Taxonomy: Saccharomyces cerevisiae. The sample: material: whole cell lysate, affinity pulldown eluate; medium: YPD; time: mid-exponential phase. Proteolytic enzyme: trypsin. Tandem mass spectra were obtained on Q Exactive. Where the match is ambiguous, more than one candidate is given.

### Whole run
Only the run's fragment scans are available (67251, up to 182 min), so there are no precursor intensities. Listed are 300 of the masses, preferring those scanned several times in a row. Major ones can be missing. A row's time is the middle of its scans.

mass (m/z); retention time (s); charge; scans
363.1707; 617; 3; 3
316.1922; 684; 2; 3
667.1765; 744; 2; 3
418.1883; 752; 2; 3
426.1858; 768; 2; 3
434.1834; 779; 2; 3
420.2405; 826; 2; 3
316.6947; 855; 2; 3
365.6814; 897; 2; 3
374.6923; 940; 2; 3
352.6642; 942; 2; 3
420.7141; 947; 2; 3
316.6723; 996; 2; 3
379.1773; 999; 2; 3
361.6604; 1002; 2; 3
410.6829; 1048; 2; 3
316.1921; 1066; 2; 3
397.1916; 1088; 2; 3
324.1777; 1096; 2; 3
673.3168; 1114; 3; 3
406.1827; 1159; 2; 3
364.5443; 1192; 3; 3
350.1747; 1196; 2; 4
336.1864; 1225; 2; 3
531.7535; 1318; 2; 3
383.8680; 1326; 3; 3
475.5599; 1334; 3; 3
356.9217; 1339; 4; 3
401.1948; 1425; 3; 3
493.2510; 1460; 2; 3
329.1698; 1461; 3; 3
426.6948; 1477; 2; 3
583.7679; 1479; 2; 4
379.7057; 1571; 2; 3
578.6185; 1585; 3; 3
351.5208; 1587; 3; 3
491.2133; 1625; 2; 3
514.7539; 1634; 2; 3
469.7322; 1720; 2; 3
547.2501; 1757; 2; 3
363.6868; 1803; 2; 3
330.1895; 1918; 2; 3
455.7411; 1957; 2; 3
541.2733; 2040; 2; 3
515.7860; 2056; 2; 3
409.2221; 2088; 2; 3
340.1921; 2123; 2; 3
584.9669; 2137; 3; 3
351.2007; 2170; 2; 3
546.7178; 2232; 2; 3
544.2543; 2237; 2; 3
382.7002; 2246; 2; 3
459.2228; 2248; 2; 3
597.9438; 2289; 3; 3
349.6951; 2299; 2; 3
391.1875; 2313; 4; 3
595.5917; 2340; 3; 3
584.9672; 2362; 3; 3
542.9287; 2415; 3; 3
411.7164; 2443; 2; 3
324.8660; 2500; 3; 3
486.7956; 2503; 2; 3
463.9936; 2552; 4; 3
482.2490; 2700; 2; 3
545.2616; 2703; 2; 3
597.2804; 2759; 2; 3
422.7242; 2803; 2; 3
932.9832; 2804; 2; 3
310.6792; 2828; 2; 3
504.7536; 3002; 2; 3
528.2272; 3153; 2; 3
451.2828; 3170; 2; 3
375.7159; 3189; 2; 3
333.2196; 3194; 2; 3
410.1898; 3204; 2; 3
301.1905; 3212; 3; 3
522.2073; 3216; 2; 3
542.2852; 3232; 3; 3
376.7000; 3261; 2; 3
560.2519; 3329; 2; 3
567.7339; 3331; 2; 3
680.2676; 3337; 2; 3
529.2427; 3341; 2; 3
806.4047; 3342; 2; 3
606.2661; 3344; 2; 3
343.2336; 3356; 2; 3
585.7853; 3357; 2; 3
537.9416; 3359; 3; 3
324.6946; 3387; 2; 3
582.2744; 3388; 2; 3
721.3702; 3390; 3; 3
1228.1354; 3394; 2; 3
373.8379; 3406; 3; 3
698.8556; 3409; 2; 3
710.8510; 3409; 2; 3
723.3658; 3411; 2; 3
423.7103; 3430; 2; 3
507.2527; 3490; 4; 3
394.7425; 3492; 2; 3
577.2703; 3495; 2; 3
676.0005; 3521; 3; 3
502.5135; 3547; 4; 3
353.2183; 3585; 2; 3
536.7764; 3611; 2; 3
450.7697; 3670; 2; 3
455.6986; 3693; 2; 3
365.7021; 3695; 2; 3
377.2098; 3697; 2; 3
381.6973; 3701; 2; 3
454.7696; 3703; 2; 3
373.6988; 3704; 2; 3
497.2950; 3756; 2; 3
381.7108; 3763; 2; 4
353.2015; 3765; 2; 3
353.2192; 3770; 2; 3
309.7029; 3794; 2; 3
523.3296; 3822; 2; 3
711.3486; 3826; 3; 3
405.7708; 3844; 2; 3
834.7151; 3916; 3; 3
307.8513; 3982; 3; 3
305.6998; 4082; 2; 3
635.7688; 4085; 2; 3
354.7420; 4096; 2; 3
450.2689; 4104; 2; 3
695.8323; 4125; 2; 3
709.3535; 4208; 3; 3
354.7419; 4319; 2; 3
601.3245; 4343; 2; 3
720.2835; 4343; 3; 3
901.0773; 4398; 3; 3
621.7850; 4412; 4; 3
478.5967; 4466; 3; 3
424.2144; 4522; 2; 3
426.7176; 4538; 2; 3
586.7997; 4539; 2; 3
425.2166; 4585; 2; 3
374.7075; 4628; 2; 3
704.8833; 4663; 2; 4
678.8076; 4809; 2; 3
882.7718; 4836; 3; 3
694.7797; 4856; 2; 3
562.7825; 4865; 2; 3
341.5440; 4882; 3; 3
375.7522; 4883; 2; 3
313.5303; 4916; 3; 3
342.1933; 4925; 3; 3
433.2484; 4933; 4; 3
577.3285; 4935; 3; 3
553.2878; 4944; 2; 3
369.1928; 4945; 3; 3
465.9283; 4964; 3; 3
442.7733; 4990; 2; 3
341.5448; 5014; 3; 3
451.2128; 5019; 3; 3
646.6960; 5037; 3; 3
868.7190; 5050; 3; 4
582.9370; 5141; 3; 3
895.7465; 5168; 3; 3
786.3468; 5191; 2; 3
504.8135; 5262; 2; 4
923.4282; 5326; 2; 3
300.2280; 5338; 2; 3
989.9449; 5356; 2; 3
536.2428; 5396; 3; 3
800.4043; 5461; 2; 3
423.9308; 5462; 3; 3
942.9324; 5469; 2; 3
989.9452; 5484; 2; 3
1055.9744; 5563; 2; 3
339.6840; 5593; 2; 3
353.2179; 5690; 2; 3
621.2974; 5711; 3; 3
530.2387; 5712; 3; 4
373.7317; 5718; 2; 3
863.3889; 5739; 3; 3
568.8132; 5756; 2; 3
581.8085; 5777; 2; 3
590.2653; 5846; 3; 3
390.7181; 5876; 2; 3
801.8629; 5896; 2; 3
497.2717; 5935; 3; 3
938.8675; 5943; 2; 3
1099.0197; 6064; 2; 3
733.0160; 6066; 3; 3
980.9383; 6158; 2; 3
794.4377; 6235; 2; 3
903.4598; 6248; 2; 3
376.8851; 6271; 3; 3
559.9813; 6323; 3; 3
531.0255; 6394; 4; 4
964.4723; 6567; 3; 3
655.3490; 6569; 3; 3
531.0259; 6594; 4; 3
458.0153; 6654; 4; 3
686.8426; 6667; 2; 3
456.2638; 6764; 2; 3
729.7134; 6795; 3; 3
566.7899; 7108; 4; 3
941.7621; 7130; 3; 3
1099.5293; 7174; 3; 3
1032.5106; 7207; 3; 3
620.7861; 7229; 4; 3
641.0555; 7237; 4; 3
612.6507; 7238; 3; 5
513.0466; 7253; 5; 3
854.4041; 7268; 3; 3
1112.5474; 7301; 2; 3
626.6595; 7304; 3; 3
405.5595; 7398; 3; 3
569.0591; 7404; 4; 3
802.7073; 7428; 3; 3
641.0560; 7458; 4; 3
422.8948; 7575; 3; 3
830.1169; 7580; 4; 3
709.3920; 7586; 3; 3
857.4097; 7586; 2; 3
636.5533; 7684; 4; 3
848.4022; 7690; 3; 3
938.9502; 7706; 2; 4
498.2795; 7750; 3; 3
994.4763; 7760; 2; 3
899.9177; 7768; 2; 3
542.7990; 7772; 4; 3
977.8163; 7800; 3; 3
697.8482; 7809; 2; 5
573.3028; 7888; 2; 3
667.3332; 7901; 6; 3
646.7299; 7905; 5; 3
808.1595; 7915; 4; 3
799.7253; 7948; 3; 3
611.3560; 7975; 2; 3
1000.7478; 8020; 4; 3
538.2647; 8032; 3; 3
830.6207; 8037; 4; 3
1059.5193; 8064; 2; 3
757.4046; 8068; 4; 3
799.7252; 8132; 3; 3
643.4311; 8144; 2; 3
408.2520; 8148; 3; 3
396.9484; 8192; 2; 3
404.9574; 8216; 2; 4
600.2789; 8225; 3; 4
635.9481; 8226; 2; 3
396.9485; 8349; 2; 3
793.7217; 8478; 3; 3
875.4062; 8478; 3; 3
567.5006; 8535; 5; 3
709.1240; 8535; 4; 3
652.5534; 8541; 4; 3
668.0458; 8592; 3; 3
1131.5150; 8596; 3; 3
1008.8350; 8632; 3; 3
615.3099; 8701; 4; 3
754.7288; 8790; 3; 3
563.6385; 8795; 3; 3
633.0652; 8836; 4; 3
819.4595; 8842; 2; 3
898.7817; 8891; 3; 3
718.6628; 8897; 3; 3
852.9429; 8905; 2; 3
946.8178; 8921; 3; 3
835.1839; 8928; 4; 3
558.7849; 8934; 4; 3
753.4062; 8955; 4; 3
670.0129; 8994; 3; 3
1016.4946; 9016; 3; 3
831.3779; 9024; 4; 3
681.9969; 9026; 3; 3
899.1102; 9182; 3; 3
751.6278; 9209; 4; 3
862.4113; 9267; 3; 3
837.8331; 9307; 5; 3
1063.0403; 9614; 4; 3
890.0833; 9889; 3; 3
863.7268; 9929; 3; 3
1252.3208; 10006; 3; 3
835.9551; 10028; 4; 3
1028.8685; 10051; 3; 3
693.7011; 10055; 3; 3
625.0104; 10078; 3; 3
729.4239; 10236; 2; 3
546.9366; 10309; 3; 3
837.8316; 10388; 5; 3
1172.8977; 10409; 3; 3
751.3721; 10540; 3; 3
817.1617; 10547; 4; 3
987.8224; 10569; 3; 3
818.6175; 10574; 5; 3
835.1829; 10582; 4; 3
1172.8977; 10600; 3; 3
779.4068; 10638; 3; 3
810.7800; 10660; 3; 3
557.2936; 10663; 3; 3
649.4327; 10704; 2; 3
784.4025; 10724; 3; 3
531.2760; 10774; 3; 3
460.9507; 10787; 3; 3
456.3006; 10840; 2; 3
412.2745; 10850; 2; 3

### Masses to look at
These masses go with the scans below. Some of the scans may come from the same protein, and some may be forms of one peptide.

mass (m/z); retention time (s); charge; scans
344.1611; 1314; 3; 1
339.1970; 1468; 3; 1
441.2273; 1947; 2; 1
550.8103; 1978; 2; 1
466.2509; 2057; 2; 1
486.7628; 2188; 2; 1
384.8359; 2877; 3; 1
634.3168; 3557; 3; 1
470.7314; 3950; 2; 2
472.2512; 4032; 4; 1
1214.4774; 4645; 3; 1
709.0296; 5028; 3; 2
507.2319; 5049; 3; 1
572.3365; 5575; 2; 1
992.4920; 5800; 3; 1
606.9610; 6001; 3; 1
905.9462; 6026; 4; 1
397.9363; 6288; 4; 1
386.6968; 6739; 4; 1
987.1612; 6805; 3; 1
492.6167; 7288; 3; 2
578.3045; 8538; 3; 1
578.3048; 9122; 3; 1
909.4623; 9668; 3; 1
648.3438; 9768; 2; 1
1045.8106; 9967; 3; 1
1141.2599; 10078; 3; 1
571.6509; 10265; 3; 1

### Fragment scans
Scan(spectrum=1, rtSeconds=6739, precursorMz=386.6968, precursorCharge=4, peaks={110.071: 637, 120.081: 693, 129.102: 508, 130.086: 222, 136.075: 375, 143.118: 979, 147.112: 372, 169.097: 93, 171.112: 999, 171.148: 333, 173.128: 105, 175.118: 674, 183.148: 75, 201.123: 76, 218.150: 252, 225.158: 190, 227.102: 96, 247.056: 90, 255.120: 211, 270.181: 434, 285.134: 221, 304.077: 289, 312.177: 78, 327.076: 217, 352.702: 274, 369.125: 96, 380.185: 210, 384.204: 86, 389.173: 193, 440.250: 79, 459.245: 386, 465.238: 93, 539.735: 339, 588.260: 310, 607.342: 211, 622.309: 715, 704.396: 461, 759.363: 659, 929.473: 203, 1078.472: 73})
Peptide matches:
  VAVVPC[Methylthio]GLHYFHR (very high, 99%)
Identified fragments: {"110.071": "immonium H", "120.081": "immonium F", "136.075": "immonium Y", "143.118": "a2+", "171.112": "b2+", "175.118": "y1+", "247.056": "int(PC[Methylthio])", "270.181": "b3+", "285.134": "int(FH)", "304.077": "int(PC[Methylthio]G)", "312.177": "y2+", "380.185": "y5++", "459.245": "y3+", "465.238": "y7++", "539.735": "y8++", "588.260": "y9++", "622.309": "y4+", "759.363": "y5+", "929.473": "y7+", "1078.472": "y8+"}

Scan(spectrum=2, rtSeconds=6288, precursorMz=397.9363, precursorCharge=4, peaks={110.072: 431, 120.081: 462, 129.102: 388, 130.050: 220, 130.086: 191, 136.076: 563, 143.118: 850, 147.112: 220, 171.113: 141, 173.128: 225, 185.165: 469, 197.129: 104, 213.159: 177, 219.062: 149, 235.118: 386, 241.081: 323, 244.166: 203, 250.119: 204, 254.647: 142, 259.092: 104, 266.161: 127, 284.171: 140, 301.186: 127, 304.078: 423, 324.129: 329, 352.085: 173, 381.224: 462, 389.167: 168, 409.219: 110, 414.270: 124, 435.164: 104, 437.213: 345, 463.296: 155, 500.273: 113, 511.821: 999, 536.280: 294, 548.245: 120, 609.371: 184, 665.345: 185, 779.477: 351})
Peptide matches:
  IVPC[Methylthio]GMNYFHPHK (high, 90%)
Identified fragments: {"110.072": "immonium H", "120.081": "immonium F", "129.102": "y1-H2O+", "130.086": "y1-NH3+", "136.076": "immonium Y", "147.112": "y1+", "185.165": "a2+", "213.159": "b2+", "266.161": "y2-H2O+", "284.171": "y2+", "304.078": "int(PC[Methylthio]G)", "381.224": "y3+", "500.273": "y4-H2O+", "665.345": "y5+"}

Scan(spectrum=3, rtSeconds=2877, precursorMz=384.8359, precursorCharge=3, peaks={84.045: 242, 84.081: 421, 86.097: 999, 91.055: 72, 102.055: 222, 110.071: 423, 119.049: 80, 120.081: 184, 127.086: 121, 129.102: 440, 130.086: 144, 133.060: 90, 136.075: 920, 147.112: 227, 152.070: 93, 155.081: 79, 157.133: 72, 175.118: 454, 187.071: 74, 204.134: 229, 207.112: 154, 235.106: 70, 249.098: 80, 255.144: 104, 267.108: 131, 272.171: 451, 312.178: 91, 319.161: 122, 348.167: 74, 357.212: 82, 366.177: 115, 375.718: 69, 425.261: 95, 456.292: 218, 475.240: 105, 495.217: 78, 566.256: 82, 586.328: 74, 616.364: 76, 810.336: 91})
Peptide matches:
  VDQSC[Methylthio]VYHR (high, 95%)
Identified fragments: {"84.045": "immonium Q-NH3", "110.071": "immonium H", "136.075": "immonium Y", "175.118": "y1+", "312.178": "y2+", "475.240": "y3+", "810.336": "y6+"}

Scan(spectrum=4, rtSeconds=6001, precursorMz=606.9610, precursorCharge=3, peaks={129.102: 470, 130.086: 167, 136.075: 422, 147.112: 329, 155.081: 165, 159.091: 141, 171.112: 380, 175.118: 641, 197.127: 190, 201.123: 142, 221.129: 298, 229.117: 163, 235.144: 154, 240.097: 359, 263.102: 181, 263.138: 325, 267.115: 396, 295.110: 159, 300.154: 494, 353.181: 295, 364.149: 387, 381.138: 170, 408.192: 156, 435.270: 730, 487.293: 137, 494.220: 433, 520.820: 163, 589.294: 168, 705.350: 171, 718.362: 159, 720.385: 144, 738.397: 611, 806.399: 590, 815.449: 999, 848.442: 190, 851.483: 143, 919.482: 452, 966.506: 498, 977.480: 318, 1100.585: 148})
Peptide matches:
  QQLM[Oxidation]STHEQILIC[Methylthio]GR (high, 90%)
Identified fragments: {"175.118": "y1+", "240.097": "b2-NH3+", "353.181": "b3-NH3+", "381.138": "y3+", "494.220": "y4+", "720.385": "y6+", "848.442": "y7+", "977.480": "y8+"}

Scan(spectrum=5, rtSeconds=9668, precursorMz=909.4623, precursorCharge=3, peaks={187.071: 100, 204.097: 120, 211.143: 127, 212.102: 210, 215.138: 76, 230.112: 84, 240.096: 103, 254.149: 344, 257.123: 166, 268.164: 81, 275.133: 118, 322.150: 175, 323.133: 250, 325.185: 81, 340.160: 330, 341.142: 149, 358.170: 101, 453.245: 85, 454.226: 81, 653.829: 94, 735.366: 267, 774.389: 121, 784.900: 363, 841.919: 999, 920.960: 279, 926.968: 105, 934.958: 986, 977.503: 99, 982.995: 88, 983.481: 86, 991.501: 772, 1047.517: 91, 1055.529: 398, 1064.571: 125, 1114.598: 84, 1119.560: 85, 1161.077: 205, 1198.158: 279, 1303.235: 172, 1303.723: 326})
Peptide matches: no confident match

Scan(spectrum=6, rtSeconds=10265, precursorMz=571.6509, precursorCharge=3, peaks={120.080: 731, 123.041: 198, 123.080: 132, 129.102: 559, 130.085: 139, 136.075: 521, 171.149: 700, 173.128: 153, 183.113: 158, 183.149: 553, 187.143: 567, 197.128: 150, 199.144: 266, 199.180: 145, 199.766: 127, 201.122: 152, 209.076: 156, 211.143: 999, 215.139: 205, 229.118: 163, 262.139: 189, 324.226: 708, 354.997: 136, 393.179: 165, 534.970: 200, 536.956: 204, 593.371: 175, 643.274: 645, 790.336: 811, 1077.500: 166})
Peptide matches:
  VVPLIISSIFSYMDK isolated at M+1 (high, 90%)
Identified fragments: {"120.080": "immonium F", "129.102": "y1-H2O+", "130.085": "y1-NH3+", "136.075": "immonium Y", "171.149": "a2+", "173.128": "int(IS-CO)", "183.113": "int(IS-H2O)", "183.149": "int(PL-CO)", "197.128": "int(VP)", "199.144": "b2+", "201.122": "int(IS)", "211.143": "int(PL)", "262.139": "y2+", "324.226": "int(PLI)", "393.179": "y3+", "643.274": "y5+", "790.336": "y6+"}

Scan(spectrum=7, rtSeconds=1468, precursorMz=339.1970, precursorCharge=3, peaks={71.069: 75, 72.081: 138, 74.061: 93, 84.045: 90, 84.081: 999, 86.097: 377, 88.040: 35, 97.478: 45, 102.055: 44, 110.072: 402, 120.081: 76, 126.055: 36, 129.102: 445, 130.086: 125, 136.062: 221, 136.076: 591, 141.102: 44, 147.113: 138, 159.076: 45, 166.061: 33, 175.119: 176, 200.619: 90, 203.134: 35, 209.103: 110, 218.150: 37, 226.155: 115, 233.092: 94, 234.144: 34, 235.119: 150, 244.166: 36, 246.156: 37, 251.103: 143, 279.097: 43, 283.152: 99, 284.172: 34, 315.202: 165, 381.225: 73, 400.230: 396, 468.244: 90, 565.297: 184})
Peptide matches:
  KIAHPAYSK isolated at M+1 (high, 95%)
Identified fragments: {"74.061": "y1++", "84.081": "immonium K-NH3", "86.097": "immonium L/I", "110.072": "immonium H", "129.102": "y1-H2O+", "130.086": "y1-NH3+", "136.076": "immonium Y", "147.113": "y1+", "234.144": "y2+", "283.152": "y5++", "468.244": "y4+", "565.297": "y5+"}

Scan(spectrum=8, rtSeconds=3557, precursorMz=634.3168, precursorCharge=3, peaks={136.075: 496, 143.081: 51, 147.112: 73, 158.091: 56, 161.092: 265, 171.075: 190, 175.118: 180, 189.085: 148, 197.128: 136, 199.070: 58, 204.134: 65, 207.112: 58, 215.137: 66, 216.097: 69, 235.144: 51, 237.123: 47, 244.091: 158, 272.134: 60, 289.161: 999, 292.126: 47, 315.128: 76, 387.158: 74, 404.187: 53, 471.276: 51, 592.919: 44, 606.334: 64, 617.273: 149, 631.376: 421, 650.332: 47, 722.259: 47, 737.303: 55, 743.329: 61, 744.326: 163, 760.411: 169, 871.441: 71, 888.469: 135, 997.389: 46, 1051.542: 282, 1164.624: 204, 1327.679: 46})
Peptide matches:
  TSADQAYIYQEPSATKK (very high, 99%)
Identified fragments: {"136.075": "immonium Y", "147.112": "y1+", "161.092": "a2+", "171.075": "b2-H2O+", "189.085": "b2+", "216.097": "int(DQ-CO)", "244.091": "int(DQ)", "292.126": "int(YQ)", "315.128": "int(ADQ)", "631.376": "y6+", "737.303": "b7+", "760.411": "y7+", "871.441": "y8-NH3+", "888.469": "y8+", "1051.542": "y9+", "1164.624": "y10+", "1327.679": "y11+"}

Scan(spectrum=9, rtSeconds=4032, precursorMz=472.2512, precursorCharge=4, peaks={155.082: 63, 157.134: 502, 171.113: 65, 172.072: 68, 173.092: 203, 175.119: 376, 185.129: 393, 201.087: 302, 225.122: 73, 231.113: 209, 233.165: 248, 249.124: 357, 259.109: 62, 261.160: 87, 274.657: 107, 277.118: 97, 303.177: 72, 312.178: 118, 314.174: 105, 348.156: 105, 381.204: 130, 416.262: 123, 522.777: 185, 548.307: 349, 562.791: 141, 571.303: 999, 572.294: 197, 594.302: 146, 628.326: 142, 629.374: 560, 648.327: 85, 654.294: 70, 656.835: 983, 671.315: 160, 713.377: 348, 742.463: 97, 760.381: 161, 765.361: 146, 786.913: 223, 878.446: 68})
Peptide matches:
  IAEFLGNPGARPDVHHR (very high, 99%)
Identified fragments: {"155.082": "int(PG)", "157.134": "a2+", "171.113": "int(LG)", "172.072": "int(GN)", "173.092": "int(AE-CO)", "175.119": "y1+", "185.129": "b2+", "201.087": "int(AE)", "225.122": "y3++", "233.165": "int(FL-CO)", "249.124": "int(EF-CO)", "259.109": "int(EF-H2O)", "261.160": "int(FL)", "274.657": "y4++", "277.118": "int(EF)", "312.178": "y2+", "314.174": "b3+", "348.156": "int(AEF)", "381.204": "y10+++", "522.777": "y9++", "548.307": "y4+", "562.791": "y10-NH3++", "571.303": "y10++", "594.302": "int(PGARPD)", "628.326": "y11++", "648.327": "y12-NH3++", "656.835": "y12++", "713.377": "y13++", "760.381": "y6+", "786.913": "y14++", "878.446": "y16-NH3++"}

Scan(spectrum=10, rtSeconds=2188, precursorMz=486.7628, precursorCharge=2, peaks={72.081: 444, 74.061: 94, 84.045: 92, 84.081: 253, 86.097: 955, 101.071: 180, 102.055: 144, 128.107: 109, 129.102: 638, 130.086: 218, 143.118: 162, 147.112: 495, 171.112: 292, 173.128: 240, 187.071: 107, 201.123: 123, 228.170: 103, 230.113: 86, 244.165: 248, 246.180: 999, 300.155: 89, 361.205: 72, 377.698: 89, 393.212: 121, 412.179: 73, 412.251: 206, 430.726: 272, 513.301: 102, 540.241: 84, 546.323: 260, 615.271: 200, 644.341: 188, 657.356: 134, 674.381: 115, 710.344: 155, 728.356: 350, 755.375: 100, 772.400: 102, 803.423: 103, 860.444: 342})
Peptide matches:
  VTQMTPAPK (very high, 99%)
Identified fragments: {"72.081": "immonium V", "74.061": "immonium T", "84.045": "immonium Q-NH3", "84.081": "immonium K-NH3", "101.071": "immonium Q", "129.102": "y1-H2O+", "130.086": "y1-NH3+", "147.112": "y1+", "173.128": "a2+", "201.123": "b2+", "244.165": "y2+", "377.698": "y7-H2O++", "412.251": "y4+", "513.301": "y5+", "644.341": "y6+", "755.375": "y7-NH3+", "772.400": "y7+"}

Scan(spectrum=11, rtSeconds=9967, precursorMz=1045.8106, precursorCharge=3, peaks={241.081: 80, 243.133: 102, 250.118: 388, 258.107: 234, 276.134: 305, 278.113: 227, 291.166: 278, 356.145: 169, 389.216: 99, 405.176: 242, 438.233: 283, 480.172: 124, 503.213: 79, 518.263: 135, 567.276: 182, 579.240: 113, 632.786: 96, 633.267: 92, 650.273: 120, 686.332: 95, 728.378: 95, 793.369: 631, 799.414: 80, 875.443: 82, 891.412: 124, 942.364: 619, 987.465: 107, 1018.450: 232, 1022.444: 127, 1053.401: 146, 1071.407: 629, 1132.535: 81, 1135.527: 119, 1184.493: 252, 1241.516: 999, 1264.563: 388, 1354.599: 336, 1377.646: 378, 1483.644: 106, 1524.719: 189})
Peptide matches:
  NYSDVAKEDLELFQELGIEC[Methylthio]PEEFSGK (very high, 99%)
Identified fragments: {"243.133": "int(LE)", "250.118": "a2+", "258.107": "int(QE)", "276.134": "int(FQ)", "278.113": "b2+", "291.166": "y3+", "356.145": "int(PEE)", "389.216": "int(LFQ)", "405.176": "int(FQE)", "438.233": "y4+", "480.172": "b4+", "503.213": "b9-NH3++", "518.263": "int(ELFQ)", "567.276": "y5+", "579.240": "b5+", "632.786": "b11++", "650.273": "b6+", "793.369": "y7+", "891.412": "b15++", "942.364": "y8+", "1022.444": "b9+", "1053.401": "y9-H2O+", "1071.407": "y9+", "1135.527": "b10+", "1184.493": "y10+", "1241.516": "y11+", "1264.563": "b11+", "1354.599": "y12+", "1377.646": "b12+", "1483.644": "y13+", "1524.719": "b13+"}

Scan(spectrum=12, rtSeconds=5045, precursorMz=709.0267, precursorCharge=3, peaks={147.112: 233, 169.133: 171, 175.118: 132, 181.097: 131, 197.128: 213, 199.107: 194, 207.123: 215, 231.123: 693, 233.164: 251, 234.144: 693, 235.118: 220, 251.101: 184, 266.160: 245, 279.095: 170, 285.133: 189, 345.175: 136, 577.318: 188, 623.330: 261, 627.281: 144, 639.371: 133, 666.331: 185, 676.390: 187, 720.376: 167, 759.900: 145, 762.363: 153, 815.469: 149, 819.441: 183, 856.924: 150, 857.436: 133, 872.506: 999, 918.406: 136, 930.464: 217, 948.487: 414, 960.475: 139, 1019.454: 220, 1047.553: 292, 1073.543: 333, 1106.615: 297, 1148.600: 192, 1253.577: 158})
Peptide matches:
  KHFNDFETPHPVVTIESK (very high, 99%)
Identified fragments: {"147.112": "y1+", "169.133": "int(PV-CO)", "181.097": "int(TP-H2O)", "197.128": "int(PV)", "199.107": "int(TP)", "207.123": "int(PH-CO)", "234.144": "y2+", "235.118": "int(PH)", "266.160": "b2+", "285.133": "int(HF)", "345.175": "y3-H2O+", "577.318": "y5+", "627.281": "b10++", "639.371": "int(PVVTIE)", "666.331": "y17+++", "676.390": "y6+", "856.924": "y15++", "872.506": "y8+", "918.406": "b7+", "930.464": "y16++", "1019.454": "b8+", "1106.615": "y10+"}

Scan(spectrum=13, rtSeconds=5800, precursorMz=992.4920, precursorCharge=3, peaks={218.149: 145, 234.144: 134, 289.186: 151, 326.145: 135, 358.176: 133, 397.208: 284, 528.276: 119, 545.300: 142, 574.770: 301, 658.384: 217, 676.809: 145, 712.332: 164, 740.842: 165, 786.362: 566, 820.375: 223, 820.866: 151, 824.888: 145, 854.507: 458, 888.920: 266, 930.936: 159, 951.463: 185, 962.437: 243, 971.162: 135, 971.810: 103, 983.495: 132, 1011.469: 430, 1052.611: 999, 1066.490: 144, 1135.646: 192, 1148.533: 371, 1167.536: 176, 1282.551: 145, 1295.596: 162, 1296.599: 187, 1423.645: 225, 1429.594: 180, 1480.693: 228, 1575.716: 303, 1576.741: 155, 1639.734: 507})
Peptide matches:
  [Acetyl]-SLEREEPQHFGAGPAQM[Oxidation]PTPVLQQAAK (very high, 99%)
Identified fragments: {"218.149": "y2+", "289.186": "y3+", "528.276": "b4+", "545.300": "y5+", "574.770": "b9++", "658.384": "y6+", "676.809": "b11++", "712.332": "b12++", "740.842": "b13++", "786.362": "b6+", "824.888": "b15++", "854.507": "y8+", "888.920": "b16++", "962.437": "b17++", "971.162": "precursor-CH4SO+++", "1011.469": "b8+", "1052.611": "y10+", "1135.646": "y11-CH4SO+", "1148.533": "b9+", "1295.596": "b10+", "1296.599": "b10+ isotope", "1423.645": "b12+", "1480.693": "b13+"}

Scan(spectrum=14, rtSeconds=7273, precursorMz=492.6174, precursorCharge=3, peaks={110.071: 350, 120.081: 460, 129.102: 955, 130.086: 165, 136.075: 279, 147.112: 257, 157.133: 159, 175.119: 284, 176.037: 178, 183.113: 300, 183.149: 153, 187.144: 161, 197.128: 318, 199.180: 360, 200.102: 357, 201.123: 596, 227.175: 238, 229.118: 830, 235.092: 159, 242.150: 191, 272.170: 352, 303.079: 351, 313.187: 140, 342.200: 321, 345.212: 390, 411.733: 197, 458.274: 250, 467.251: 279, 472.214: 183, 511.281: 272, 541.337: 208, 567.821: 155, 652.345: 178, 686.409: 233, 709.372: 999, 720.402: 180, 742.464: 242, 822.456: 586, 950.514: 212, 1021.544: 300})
Peptide matches:
  LDLLAQLGGHSVPR (very high, 99%)
Identified fragments: {"110.071": "immonium H", "175.119": "y1+", "197.128": "int(VP)", "199.180": "int(LL-CO)", "200.102": "int(AQ)", "201.123": "a2+", "227.175": "int(LL)", "229.118": "b2+", "242.150": "int(QL)", "272.170": "y2+", "313.187": "int(LAQ)", "342.200": "b3+", "411.733": "y8++", "458.274": "y4+", "467.251": "y9-NH3++", "511.281": "y10++", "567.821": "y11++", "652.345": "y6+", "709.372": "y7+", "822.456": "y8+", "950.514": "y9+", "1021.544": "y10+"}

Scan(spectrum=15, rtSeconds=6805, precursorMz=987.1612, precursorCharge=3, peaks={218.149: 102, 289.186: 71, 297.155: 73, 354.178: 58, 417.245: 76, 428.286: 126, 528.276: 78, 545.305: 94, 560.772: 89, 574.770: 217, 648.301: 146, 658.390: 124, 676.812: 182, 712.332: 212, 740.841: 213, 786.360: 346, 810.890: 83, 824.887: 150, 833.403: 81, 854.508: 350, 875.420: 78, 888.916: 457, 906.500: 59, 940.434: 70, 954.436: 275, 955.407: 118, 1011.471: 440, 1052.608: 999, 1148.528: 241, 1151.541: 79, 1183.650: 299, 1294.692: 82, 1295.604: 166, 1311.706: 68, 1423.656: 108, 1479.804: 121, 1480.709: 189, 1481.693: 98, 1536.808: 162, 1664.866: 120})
Compared with scan 13, this peptide measures about 15.99 Da lighter. Recurring here: that scan's b15++, b16++, y2+, y3+, y5+, y6+, y8+ and y10+. Shifted by that mass, divided by the ion's charge: that scan's b17++ to 954.436.
Peptide matches:
  [Acetyl]-SLEREEPQHFGAGPAQMPTPVLQQAAK (very high, 99%)
Identified fragments: {"218.149": "y2+", "289.186": "y3+", "297.155": "int(PAQ)", "354.178": "int(GPAQ)", "417.245": "y4+", "528.276": "b4+", "545.305": "y5+", "574.770": "b9++", "648.301": "b10++", "658.390": "y6+", "676.812": "b11++", "712.332": "b12++", "740.841": "b13++", "786.360": "b6+", "824.887": "b15++", "854.508": "y8+", "888.916": "b16++", "954.436": "b17++", "1011.471": "b8+", "1052.608": "y10+", "1148.528": "b9+", "1151.541": "b21++", "1183.650": "y11+", "1294.692": "y12-NH3+", "1295.604": "b10+", "1311.706": "y12+", "1423.656": "b12+", "1479.804": "y14+", "1536.808": "y15+", "1664.866": "y17+"}

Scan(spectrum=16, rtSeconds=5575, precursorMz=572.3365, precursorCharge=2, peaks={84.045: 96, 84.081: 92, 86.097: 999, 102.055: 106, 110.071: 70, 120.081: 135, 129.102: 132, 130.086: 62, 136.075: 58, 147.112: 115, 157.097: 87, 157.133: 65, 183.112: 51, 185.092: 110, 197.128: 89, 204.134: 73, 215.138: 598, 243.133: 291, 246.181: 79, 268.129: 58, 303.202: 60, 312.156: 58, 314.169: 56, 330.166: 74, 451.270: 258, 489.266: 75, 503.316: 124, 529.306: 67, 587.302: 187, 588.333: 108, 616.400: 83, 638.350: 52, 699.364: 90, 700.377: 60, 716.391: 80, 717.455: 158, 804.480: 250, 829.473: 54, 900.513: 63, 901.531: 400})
Peptide matches:
  LEPSTIASVVK (very high, 99%)
Identified fragments: {"84.045": "immonium E-H2O", "84.081": "immonium K-NH3", "86.097": "immonium L/I", "102.055": "immonium E", "129.102": "y1-H2O+", "130.086": "y1-NH3+", "147.112": "y1+", "157.097": "int(PS-CO)", "185.092": "int(PS)", "215.138": "a2+", "243.133": "b2+", "246.181": "y2+", "451.270": "y9++", "503.316": "y5+", "616.400": "y6+", "717.455": "y7+", "804.480": "y8+", "901.531": "y9+"}

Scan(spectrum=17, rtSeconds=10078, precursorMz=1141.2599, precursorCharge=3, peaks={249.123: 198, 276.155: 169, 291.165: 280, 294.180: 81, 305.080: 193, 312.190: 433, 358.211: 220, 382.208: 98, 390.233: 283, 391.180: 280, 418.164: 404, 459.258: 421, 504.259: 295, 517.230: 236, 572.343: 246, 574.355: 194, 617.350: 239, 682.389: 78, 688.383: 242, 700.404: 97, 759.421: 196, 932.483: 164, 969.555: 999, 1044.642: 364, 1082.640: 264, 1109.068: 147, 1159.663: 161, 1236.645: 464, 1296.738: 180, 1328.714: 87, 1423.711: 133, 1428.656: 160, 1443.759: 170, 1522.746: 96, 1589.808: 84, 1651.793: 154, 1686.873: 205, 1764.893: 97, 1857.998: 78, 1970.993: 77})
Peptide matches:
  TPIFLQSYPGINSFAVNEFHDPFLLALVGSK (high, 90%)
Identified fragments: {"291.165": "y3+", "294.180": "b3-H2O+", "312.190": "b3+", "358.211": "int(PIF)", "382.208": "int(PGIN)", "390.233": "y4+", "459.258": "b4+", "572.343": "b5+", "574.355": "y6+", "682.389": "b6-H2O+", "700.404": "b6+", "932.483": "b8-H2O+", "1044.642": "y10+", "1159.663": "y11+", "1236.645": "y23++", "1296.738": "y12+", "1686.873": "y15+"}

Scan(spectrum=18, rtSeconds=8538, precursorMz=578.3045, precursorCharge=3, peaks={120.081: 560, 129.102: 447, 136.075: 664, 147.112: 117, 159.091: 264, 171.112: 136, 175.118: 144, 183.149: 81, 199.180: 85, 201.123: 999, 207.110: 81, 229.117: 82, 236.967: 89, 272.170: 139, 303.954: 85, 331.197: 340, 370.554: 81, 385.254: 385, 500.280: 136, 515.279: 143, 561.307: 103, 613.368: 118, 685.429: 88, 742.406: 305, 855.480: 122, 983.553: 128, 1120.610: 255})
Peptide matches:
  DIPTWHQIEIDIPR (very high, 99%)
Identified fragments: {"159.091": "immonium W", "175.118": "y1+", "201.123": "a2+", "229.117": "b2+", "272.170": "y2+", "385.254": "y3+", "500.280": "y4+", "613.368": "y5+", "742.406": "y6+", "855.480": "y7+", "983.553": "y8+", "1120.610": "y9+"}

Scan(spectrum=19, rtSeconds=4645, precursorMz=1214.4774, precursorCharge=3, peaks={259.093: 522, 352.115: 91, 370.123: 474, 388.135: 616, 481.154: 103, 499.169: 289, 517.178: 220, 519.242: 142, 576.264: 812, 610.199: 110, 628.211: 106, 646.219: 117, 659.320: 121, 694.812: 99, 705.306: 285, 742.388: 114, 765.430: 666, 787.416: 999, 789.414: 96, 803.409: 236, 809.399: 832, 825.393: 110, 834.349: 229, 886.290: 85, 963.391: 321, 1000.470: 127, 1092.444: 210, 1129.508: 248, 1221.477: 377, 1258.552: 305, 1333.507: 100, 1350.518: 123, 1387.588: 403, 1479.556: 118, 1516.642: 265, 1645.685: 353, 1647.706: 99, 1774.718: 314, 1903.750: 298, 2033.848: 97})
Peptide matches:
  IGENTAREEEEEEEEEEEEEEEEEEGKEGDA isolated at M+1 (very high, 99%)
Identified fragments: {"259.093": "int(EE)", "370.123": "int(EEE-H2O)", "388.135": "int(EEE)", "517.178": "int(EEEE)", "519.242": "y5+", "576.264": "y6+", "705.306": "y7+", "742.388": "b7+", "834.349": "y8+", "963.391": "y9+", "1000.470": "b9+", "1129.508": "b10+", "1221.477": "y11+", "1258.552": "b11+", "1350.518": "y12+", "1387.588": "b12+", "1479.556": "y13+", "1516.642": "b13+", "1645.685": "b14+", "1774.718": "b15+"}

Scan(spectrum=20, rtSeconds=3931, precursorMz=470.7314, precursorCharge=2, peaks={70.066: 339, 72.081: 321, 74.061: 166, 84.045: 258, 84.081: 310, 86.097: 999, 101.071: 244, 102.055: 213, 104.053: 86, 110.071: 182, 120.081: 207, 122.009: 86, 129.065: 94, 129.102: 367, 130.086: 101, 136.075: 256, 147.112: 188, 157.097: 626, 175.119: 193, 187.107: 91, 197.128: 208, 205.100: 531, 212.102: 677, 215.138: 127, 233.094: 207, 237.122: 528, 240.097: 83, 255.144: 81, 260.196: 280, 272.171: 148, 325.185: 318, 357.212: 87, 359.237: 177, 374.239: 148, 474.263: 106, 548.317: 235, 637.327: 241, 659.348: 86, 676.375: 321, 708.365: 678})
Peptide matches:
  TMAYDLAR (very high, 99%)
Identified fragments: {"74.061": "a1+", "86.097": "immonium L/I", "104.053": "immonium M", "136.075": "immonium Y", "175.119": "y1+", "205.100": "a2+", "233.094": "b2+", "359.237": "y3+", "474.263": "y4+", "637.327": "y5+", "708.365": "y6+"}

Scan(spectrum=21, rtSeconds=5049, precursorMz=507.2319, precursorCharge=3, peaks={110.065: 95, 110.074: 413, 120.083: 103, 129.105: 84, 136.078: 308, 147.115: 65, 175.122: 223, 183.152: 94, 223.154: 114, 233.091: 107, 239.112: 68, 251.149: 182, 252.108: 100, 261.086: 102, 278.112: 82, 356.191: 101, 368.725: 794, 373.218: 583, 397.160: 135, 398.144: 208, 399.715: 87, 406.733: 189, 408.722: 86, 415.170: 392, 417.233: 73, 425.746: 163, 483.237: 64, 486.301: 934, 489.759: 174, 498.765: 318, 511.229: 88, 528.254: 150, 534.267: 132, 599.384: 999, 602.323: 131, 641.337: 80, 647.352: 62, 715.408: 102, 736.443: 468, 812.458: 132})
Peptide matches:
  THFNEDELANAMK (high, 90%)
Identified fragments: {"110.074": "immonium H", "120.083": "immonium F", "147.115": "y1+", "239.112": "b2+", "534.267": "y5+", "647.352": "y6+"}

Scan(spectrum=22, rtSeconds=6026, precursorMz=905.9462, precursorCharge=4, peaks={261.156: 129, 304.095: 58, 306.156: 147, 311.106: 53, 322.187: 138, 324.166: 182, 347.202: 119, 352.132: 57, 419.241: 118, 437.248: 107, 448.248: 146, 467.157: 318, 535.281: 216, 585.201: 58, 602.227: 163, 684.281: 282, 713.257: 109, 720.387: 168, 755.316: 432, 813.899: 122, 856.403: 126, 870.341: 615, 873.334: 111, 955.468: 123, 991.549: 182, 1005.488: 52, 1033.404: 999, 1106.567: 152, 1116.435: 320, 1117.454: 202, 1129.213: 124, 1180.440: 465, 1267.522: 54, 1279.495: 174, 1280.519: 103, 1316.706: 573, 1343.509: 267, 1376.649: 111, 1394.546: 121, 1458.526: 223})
Peptide matches:
  VHSIIEEIDEQHDQQSSSNKPIDTAVTATSVNK (low, 60%)
  none of these (low, 40%)
Identified fragments: {"261.156": "y2+", "306.156": "b3-H2O+", "324.166": "b3+", "419.241": "b4-H2O+", "437.248": "b4+", "720.387": "y7+", "991.549": "y10+", "1106.567": "y11+", "1316.706": "y13+"}

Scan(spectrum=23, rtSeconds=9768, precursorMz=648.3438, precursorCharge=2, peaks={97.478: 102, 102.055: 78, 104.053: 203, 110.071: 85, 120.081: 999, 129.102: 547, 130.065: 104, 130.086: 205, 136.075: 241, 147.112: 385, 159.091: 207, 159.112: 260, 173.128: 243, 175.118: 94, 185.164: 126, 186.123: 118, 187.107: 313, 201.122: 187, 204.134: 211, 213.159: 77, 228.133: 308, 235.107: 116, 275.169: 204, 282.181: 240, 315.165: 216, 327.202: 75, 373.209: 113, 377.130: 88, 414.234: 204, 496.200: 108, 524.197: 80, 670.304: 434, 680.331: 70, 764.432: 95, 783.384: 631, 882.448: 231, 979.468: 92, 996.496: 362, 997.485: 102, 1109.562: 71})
Peptide matches:
  VSLNVLC[Methylthio]NFIK (very high, 99%)
Identified fragments: {"120.081": "immonium F", "129.102": "y1-H2O+", "130.086": "y1-NH3+", "147.112": "y1+", "159.112": "a2+", "173.128": "int(SL-CO)", "185.164": "int(VL-CO)", "187.107": "b2+", "201.122": "int(SL)", "213.159": "int(VL)", "228.133": "int(LN)", "282.181": "b3-H2O+", "315.165": "int(SLN)", "327.202": "int(LNV)", "377.130": "int(LC[Methylthio]N)", "414.234": "b4+", "524.197": "int(LC[Methylthio]NF)", "670.304": "y5+", "783.384": "y6+", "882.448": "y7+", "979.468": "y8-NH3+", "996.496": "y8+"}

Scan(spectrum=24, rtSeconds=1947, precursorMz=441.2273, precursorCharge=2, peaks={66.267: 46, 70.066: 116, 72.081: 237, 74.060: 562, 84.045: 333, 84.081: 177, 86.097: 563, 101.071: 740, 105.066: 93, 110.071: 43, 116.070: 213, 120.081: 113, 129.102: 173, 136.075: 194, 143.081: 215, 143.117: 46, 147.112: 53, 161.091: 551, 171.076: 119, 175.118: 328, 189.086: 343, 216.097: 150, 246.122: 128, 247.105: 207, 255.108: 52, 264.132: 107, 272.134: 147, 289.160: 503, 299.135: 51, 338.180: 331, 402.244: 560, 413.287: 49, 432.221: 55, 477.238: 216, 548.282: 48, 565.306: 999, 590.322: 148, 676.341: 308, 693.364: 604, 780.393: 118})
Peptide matches:
  TSQYINR (very high, 99%)
Identified fragments: {"74.060": "a1+", "84.045": "immonium Q-NH3", "86.097": "immonium L/I", "101.071": "immonium Q", "136.075": "immonium Y", "161.091": "a2+", "171.076": "b2-H2O+", "175.118": "y1+", "189.086": "b2+", "216.097": "int(SQ)", "272.134": "y2-NH3+", "289.160": "y2+", "299.135": "b3-H2O+", "402.244": "y3+", "432.221": "precursor-H2O++", "548.282": "y4-NH3+", "565.306": "y4+", "676.341": "y5-NH3+", "693.364": "y5+", "780.393": "y6+"}

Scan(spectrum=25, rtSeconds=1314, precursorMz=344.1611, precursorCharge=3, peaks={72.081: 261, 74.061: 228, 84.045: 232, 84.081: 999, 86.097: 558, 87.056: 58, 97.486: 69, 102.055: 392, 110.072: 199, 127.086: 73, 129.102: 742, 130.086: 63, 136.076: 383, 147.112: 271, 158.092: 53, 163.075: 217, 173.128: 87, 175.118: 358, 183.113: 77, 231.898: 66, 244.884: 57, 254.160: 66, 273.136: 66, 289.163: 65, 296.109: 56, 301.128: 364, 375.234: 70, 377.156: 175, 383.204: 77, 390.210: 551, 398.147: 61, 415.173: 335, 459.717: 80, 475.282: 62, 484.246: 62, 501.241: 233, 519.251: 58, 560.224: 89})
Peptide matches:
  YHNPETNR (very high, 99%)
Identified fragments: {"74.061": "immonium T", "84.045": "immonium E-H2O", "87.056": "immonium N", "102.055": "immonium E", "110.072": "immonium H", "136.076": "immonium Y", "158.092": "y1-NH3+", "175.118": "y1+", "273.136": "a2+", "289.163": "y2+", "301.128": "b2+", "390.210": "y3+", "398.147": "b3-NH3+", "415.173": "b3+", "501.241": "y4-H2O+", "519.251": "y4+"}

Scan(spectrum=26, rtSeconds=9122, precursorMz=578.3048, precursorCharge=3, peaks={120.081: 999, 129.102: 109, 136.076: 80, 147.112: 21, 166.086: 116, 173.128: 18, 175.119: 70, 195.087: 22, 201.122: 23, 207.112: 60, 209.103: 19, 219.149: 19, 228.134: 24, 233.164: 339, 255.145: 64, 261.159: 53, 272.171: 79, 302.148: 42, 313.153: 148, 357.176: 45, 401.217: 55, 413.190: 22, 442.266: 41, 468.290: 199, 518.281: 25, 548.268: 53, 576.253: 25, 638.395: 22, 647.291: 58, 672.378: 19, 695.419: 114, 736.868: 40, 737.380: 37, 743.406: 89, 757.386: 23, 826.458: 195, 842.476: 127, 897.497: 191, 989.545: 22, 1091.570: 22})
Peptide matches:
  FISFFGHAMGGIPVPR (very high, 99%)
Identified fragments: {"120.081": "immonium F", "173.128": "int(IS-CO)", "175.119": "y1+", "195.087": "int(GH)", "201.122": "int(IS)", "209.103": "int(HA)", "228.134": "int(GGI)", "233.164": "a2+", "255.145": "y2-NH3+", "261.159": "b2+", "272.171": "y2+", "413.190": "int(FGHA)", "468.290": "y4+", "638.395": "y6+", "695.419": "y7+", "736.868": "y14++", "826.458": "y8+", "897.497": "y9+", "1091.570": "y11+"}

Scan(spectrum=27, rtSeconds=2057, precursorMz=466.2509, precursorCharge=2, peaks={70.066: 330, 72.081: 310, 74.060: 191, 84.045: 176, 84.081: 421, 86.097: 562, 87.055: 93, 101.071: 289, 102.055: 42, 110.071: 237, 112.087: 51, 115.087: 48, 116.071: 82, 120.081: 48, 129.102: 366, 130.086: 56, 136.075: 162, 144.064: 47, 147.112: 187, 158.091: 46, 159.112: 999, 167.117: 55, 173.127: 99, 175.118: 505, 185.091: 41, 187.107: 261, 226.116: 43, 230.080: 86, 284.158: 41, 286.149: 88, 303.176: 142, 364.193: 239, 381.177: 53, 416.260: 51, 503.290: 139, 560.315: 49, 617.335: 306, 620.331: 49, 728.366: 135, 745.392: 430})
Peptide matches:
  SVQNSLQR (very high, 99%)
Identified fragments: {"72.081": "immonium V", "84.045": "immonium Q-NH3", "86.097": "immonium L/I", "87.055": "immonium N", "101.071": "immonium Q", "112.087": "immonium R-NH3", "158.091": "y1-NH3+", "159.112": "a2+", "175.118": "y1+", "187.107": "b2+", "286.149": "y2-NH3+", "303.176": "y2+", "364.193": "y6-H2O++", "416.260": "y3+", "503.290": "y4+", "617.335": "y5+", "728.366": "y6-NH3+", "745.392": "y6+"}

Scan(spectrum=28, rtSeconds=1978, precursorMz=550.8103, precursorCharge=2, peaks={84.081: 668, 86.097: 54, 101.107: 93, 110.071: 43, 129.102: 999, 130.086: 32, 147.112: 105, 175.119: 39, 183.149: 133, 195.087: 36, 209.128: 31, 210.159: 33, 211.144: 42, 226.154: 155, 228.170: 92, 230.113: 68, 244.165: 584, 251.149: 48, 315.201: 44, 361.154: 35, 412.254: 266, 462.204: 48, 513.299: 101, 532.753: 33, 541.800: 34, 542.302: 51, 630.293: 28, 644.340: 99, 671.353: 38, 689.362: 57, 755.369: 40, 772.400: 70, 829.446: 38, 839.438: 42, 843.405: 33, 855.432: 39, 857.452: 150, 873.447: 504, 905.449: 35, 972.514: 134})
Compared with scan 10, the neutral mass is about 128.09 Da heavier. The peaks in common include scan 10's y1+, y2+, y4+, y5+, y6+ and y7+.
Peptide matches:
  KVTQMTPAPK (very high, 99%)
Identified fragments: {"84.081": "immonium K-NH3", "101.107": "a1+", "129.102": "y1-H2O+", "130.086": "y1-NH3+", "147.112": "y1+", "210.159": "b2-H2O+", "211.144": "b2-NH3+", "226.154": "y2-H2O+", "228.170": "b2+", "230.113": "int(TQ)", "244.165": "y2+", "315.201": "y3+", "361.154": "int(TQM)", "412.254": "y4+", "513.299": "y5+", "541.800": "precursor-H2O++", "644.340": "y6+", "671.353": "b6-H2O+", "689.362": "b6+", "755.369": "y7-NH3+", "772.400": "y7+", "839.438": "b8-H2O+", "855.432": "y8-H2O+", "857.452": "b8+", "873.447": "y8+", "972.514": "y9+"}

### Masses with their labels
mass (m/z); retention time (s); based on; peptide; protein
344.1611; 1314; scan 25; YHNPETNR; SCT1
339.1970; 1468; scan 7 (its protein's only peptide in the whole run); KIAHPAYSK isolated at M+1; MRP35 (rests on one peptide)
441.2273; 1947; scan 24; TSQYINR; FET4
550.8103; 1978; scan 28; KVTQMTPAPK; RPL36B
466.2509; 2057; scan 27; SVQNSLQR; GYP1
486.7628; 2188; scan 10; VTQMTPAPK; RPL36B
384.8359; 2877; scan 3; VDQSC[Methylthio]VYHR; SCT1
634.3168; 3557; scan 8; TSADQAYIYQEPSATKK; SCT1
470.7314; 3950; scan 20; TMAYDLAR; LOS1
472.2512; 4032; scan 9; IAEFLGNPGARPDVHHR; FET4
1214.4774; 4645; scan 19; IGENTAREEEEEEEEEEEEEEEEEEGKEGDA isolated at M+1; SCT1
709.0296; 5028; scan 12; KHFNDFETPHPVVTIESK; FET4
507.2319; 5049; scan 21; THFNEDELANAMK; RGD2
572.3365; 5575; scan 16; LEPSTIASVVK; RGD2
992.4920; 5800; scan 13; [Acetyl]-SLEREEPQHFGAGPAQM[Oxidation]PTPVLQQAAK; SER1
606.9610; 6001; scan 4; QQLM[Oxidation]STHEQILIC[Methylthio]GR; FET4
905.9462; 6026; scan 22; VHSIIEEIDEQHDQQSSSNKPIDTAVTATSVNK (uncertain); LOS1, if the peptide is right
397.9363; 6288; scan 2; IVPC[Methylthio]GMNYFHPHK; SCT1
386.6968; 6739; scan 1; VAVVPC[Methylthio]GLHYFHR; GPT2
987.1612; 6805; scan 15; [Acetyl]-SLEREEPQHFGAGPAQMPTPVLQQAAK; SER1
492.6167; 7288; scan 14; LDLLAQLGGHSVPR; OSM1
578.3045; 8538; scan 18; DIPTWHQIEIDIPR; GYP1
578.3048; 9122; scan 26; FISFFGHAMGGIPVPR; GPT2
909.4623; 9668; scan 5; unlabelled; -
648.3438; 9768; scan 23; VSLNVLC[Methylthio]NFIK; LOS1
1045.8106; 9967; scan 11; NYSDVAKEDLELFQELGIEC[Methylthio]PEEFSGK; FET4
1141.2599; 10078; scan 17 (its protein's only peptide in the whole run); TPIFLQSYPGINSFAVNEFHDPFLLALVGSK; DSE1 (rests on one peptide)
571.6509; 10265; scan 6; VVPLIISSIFSYMDK isolated at M+1; RGD2

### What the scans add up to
- Scans 1 and 26: 2 peptides of Glycerol-3-phosphate O-acyltransferase 2 (GPT2, P36148). These scans cover residues 122-137 and 292-304 of its 743 residues.
- Scans 2, 3, 8, 19 and 25: 5 peptides of Glycerol-3-phosphate O-acyltransferase 1 (SCT1, P32784). These scans cover residues 32-48, 228-236, 286-298, 321-328 and 729-759 of its 759 residues.
- Scans 4, 9, 11, 12 and 24: 5 peptides of Low-affinity Fe(2+) transport protein (FET4, P40988). These scans cover residues 4-20, 145-159, 323-340, 418-444 and 455-461 of its 552 residues.
- Scans 6, 16 and 21: 3 peptides of Rho-GTPase-activating protein RGD2 (RGD2, P43556). These scans cover residues 160-172, 487-501 and 552-562 of its 714 residues.
- Scans 10 and 28: 2 peptides of Large ribosomal subunit protein eL36B (RPL36B, O14455). These scans cover residues 16-25 of its 100 residues.
- Scans 18 and 27: 2 peptides of GTPase-activating protein GYP1 (GYP1, Q08484). These scans cover residues 330-343 and 355-362 of its 637 residues.
- Scans 20 and 23: 2 peptides of Exportin-T (LOS1, P33418). These scans cover residues 958-968 and 1024-1031 of its 1100 residues. Scan 22 may belong here too.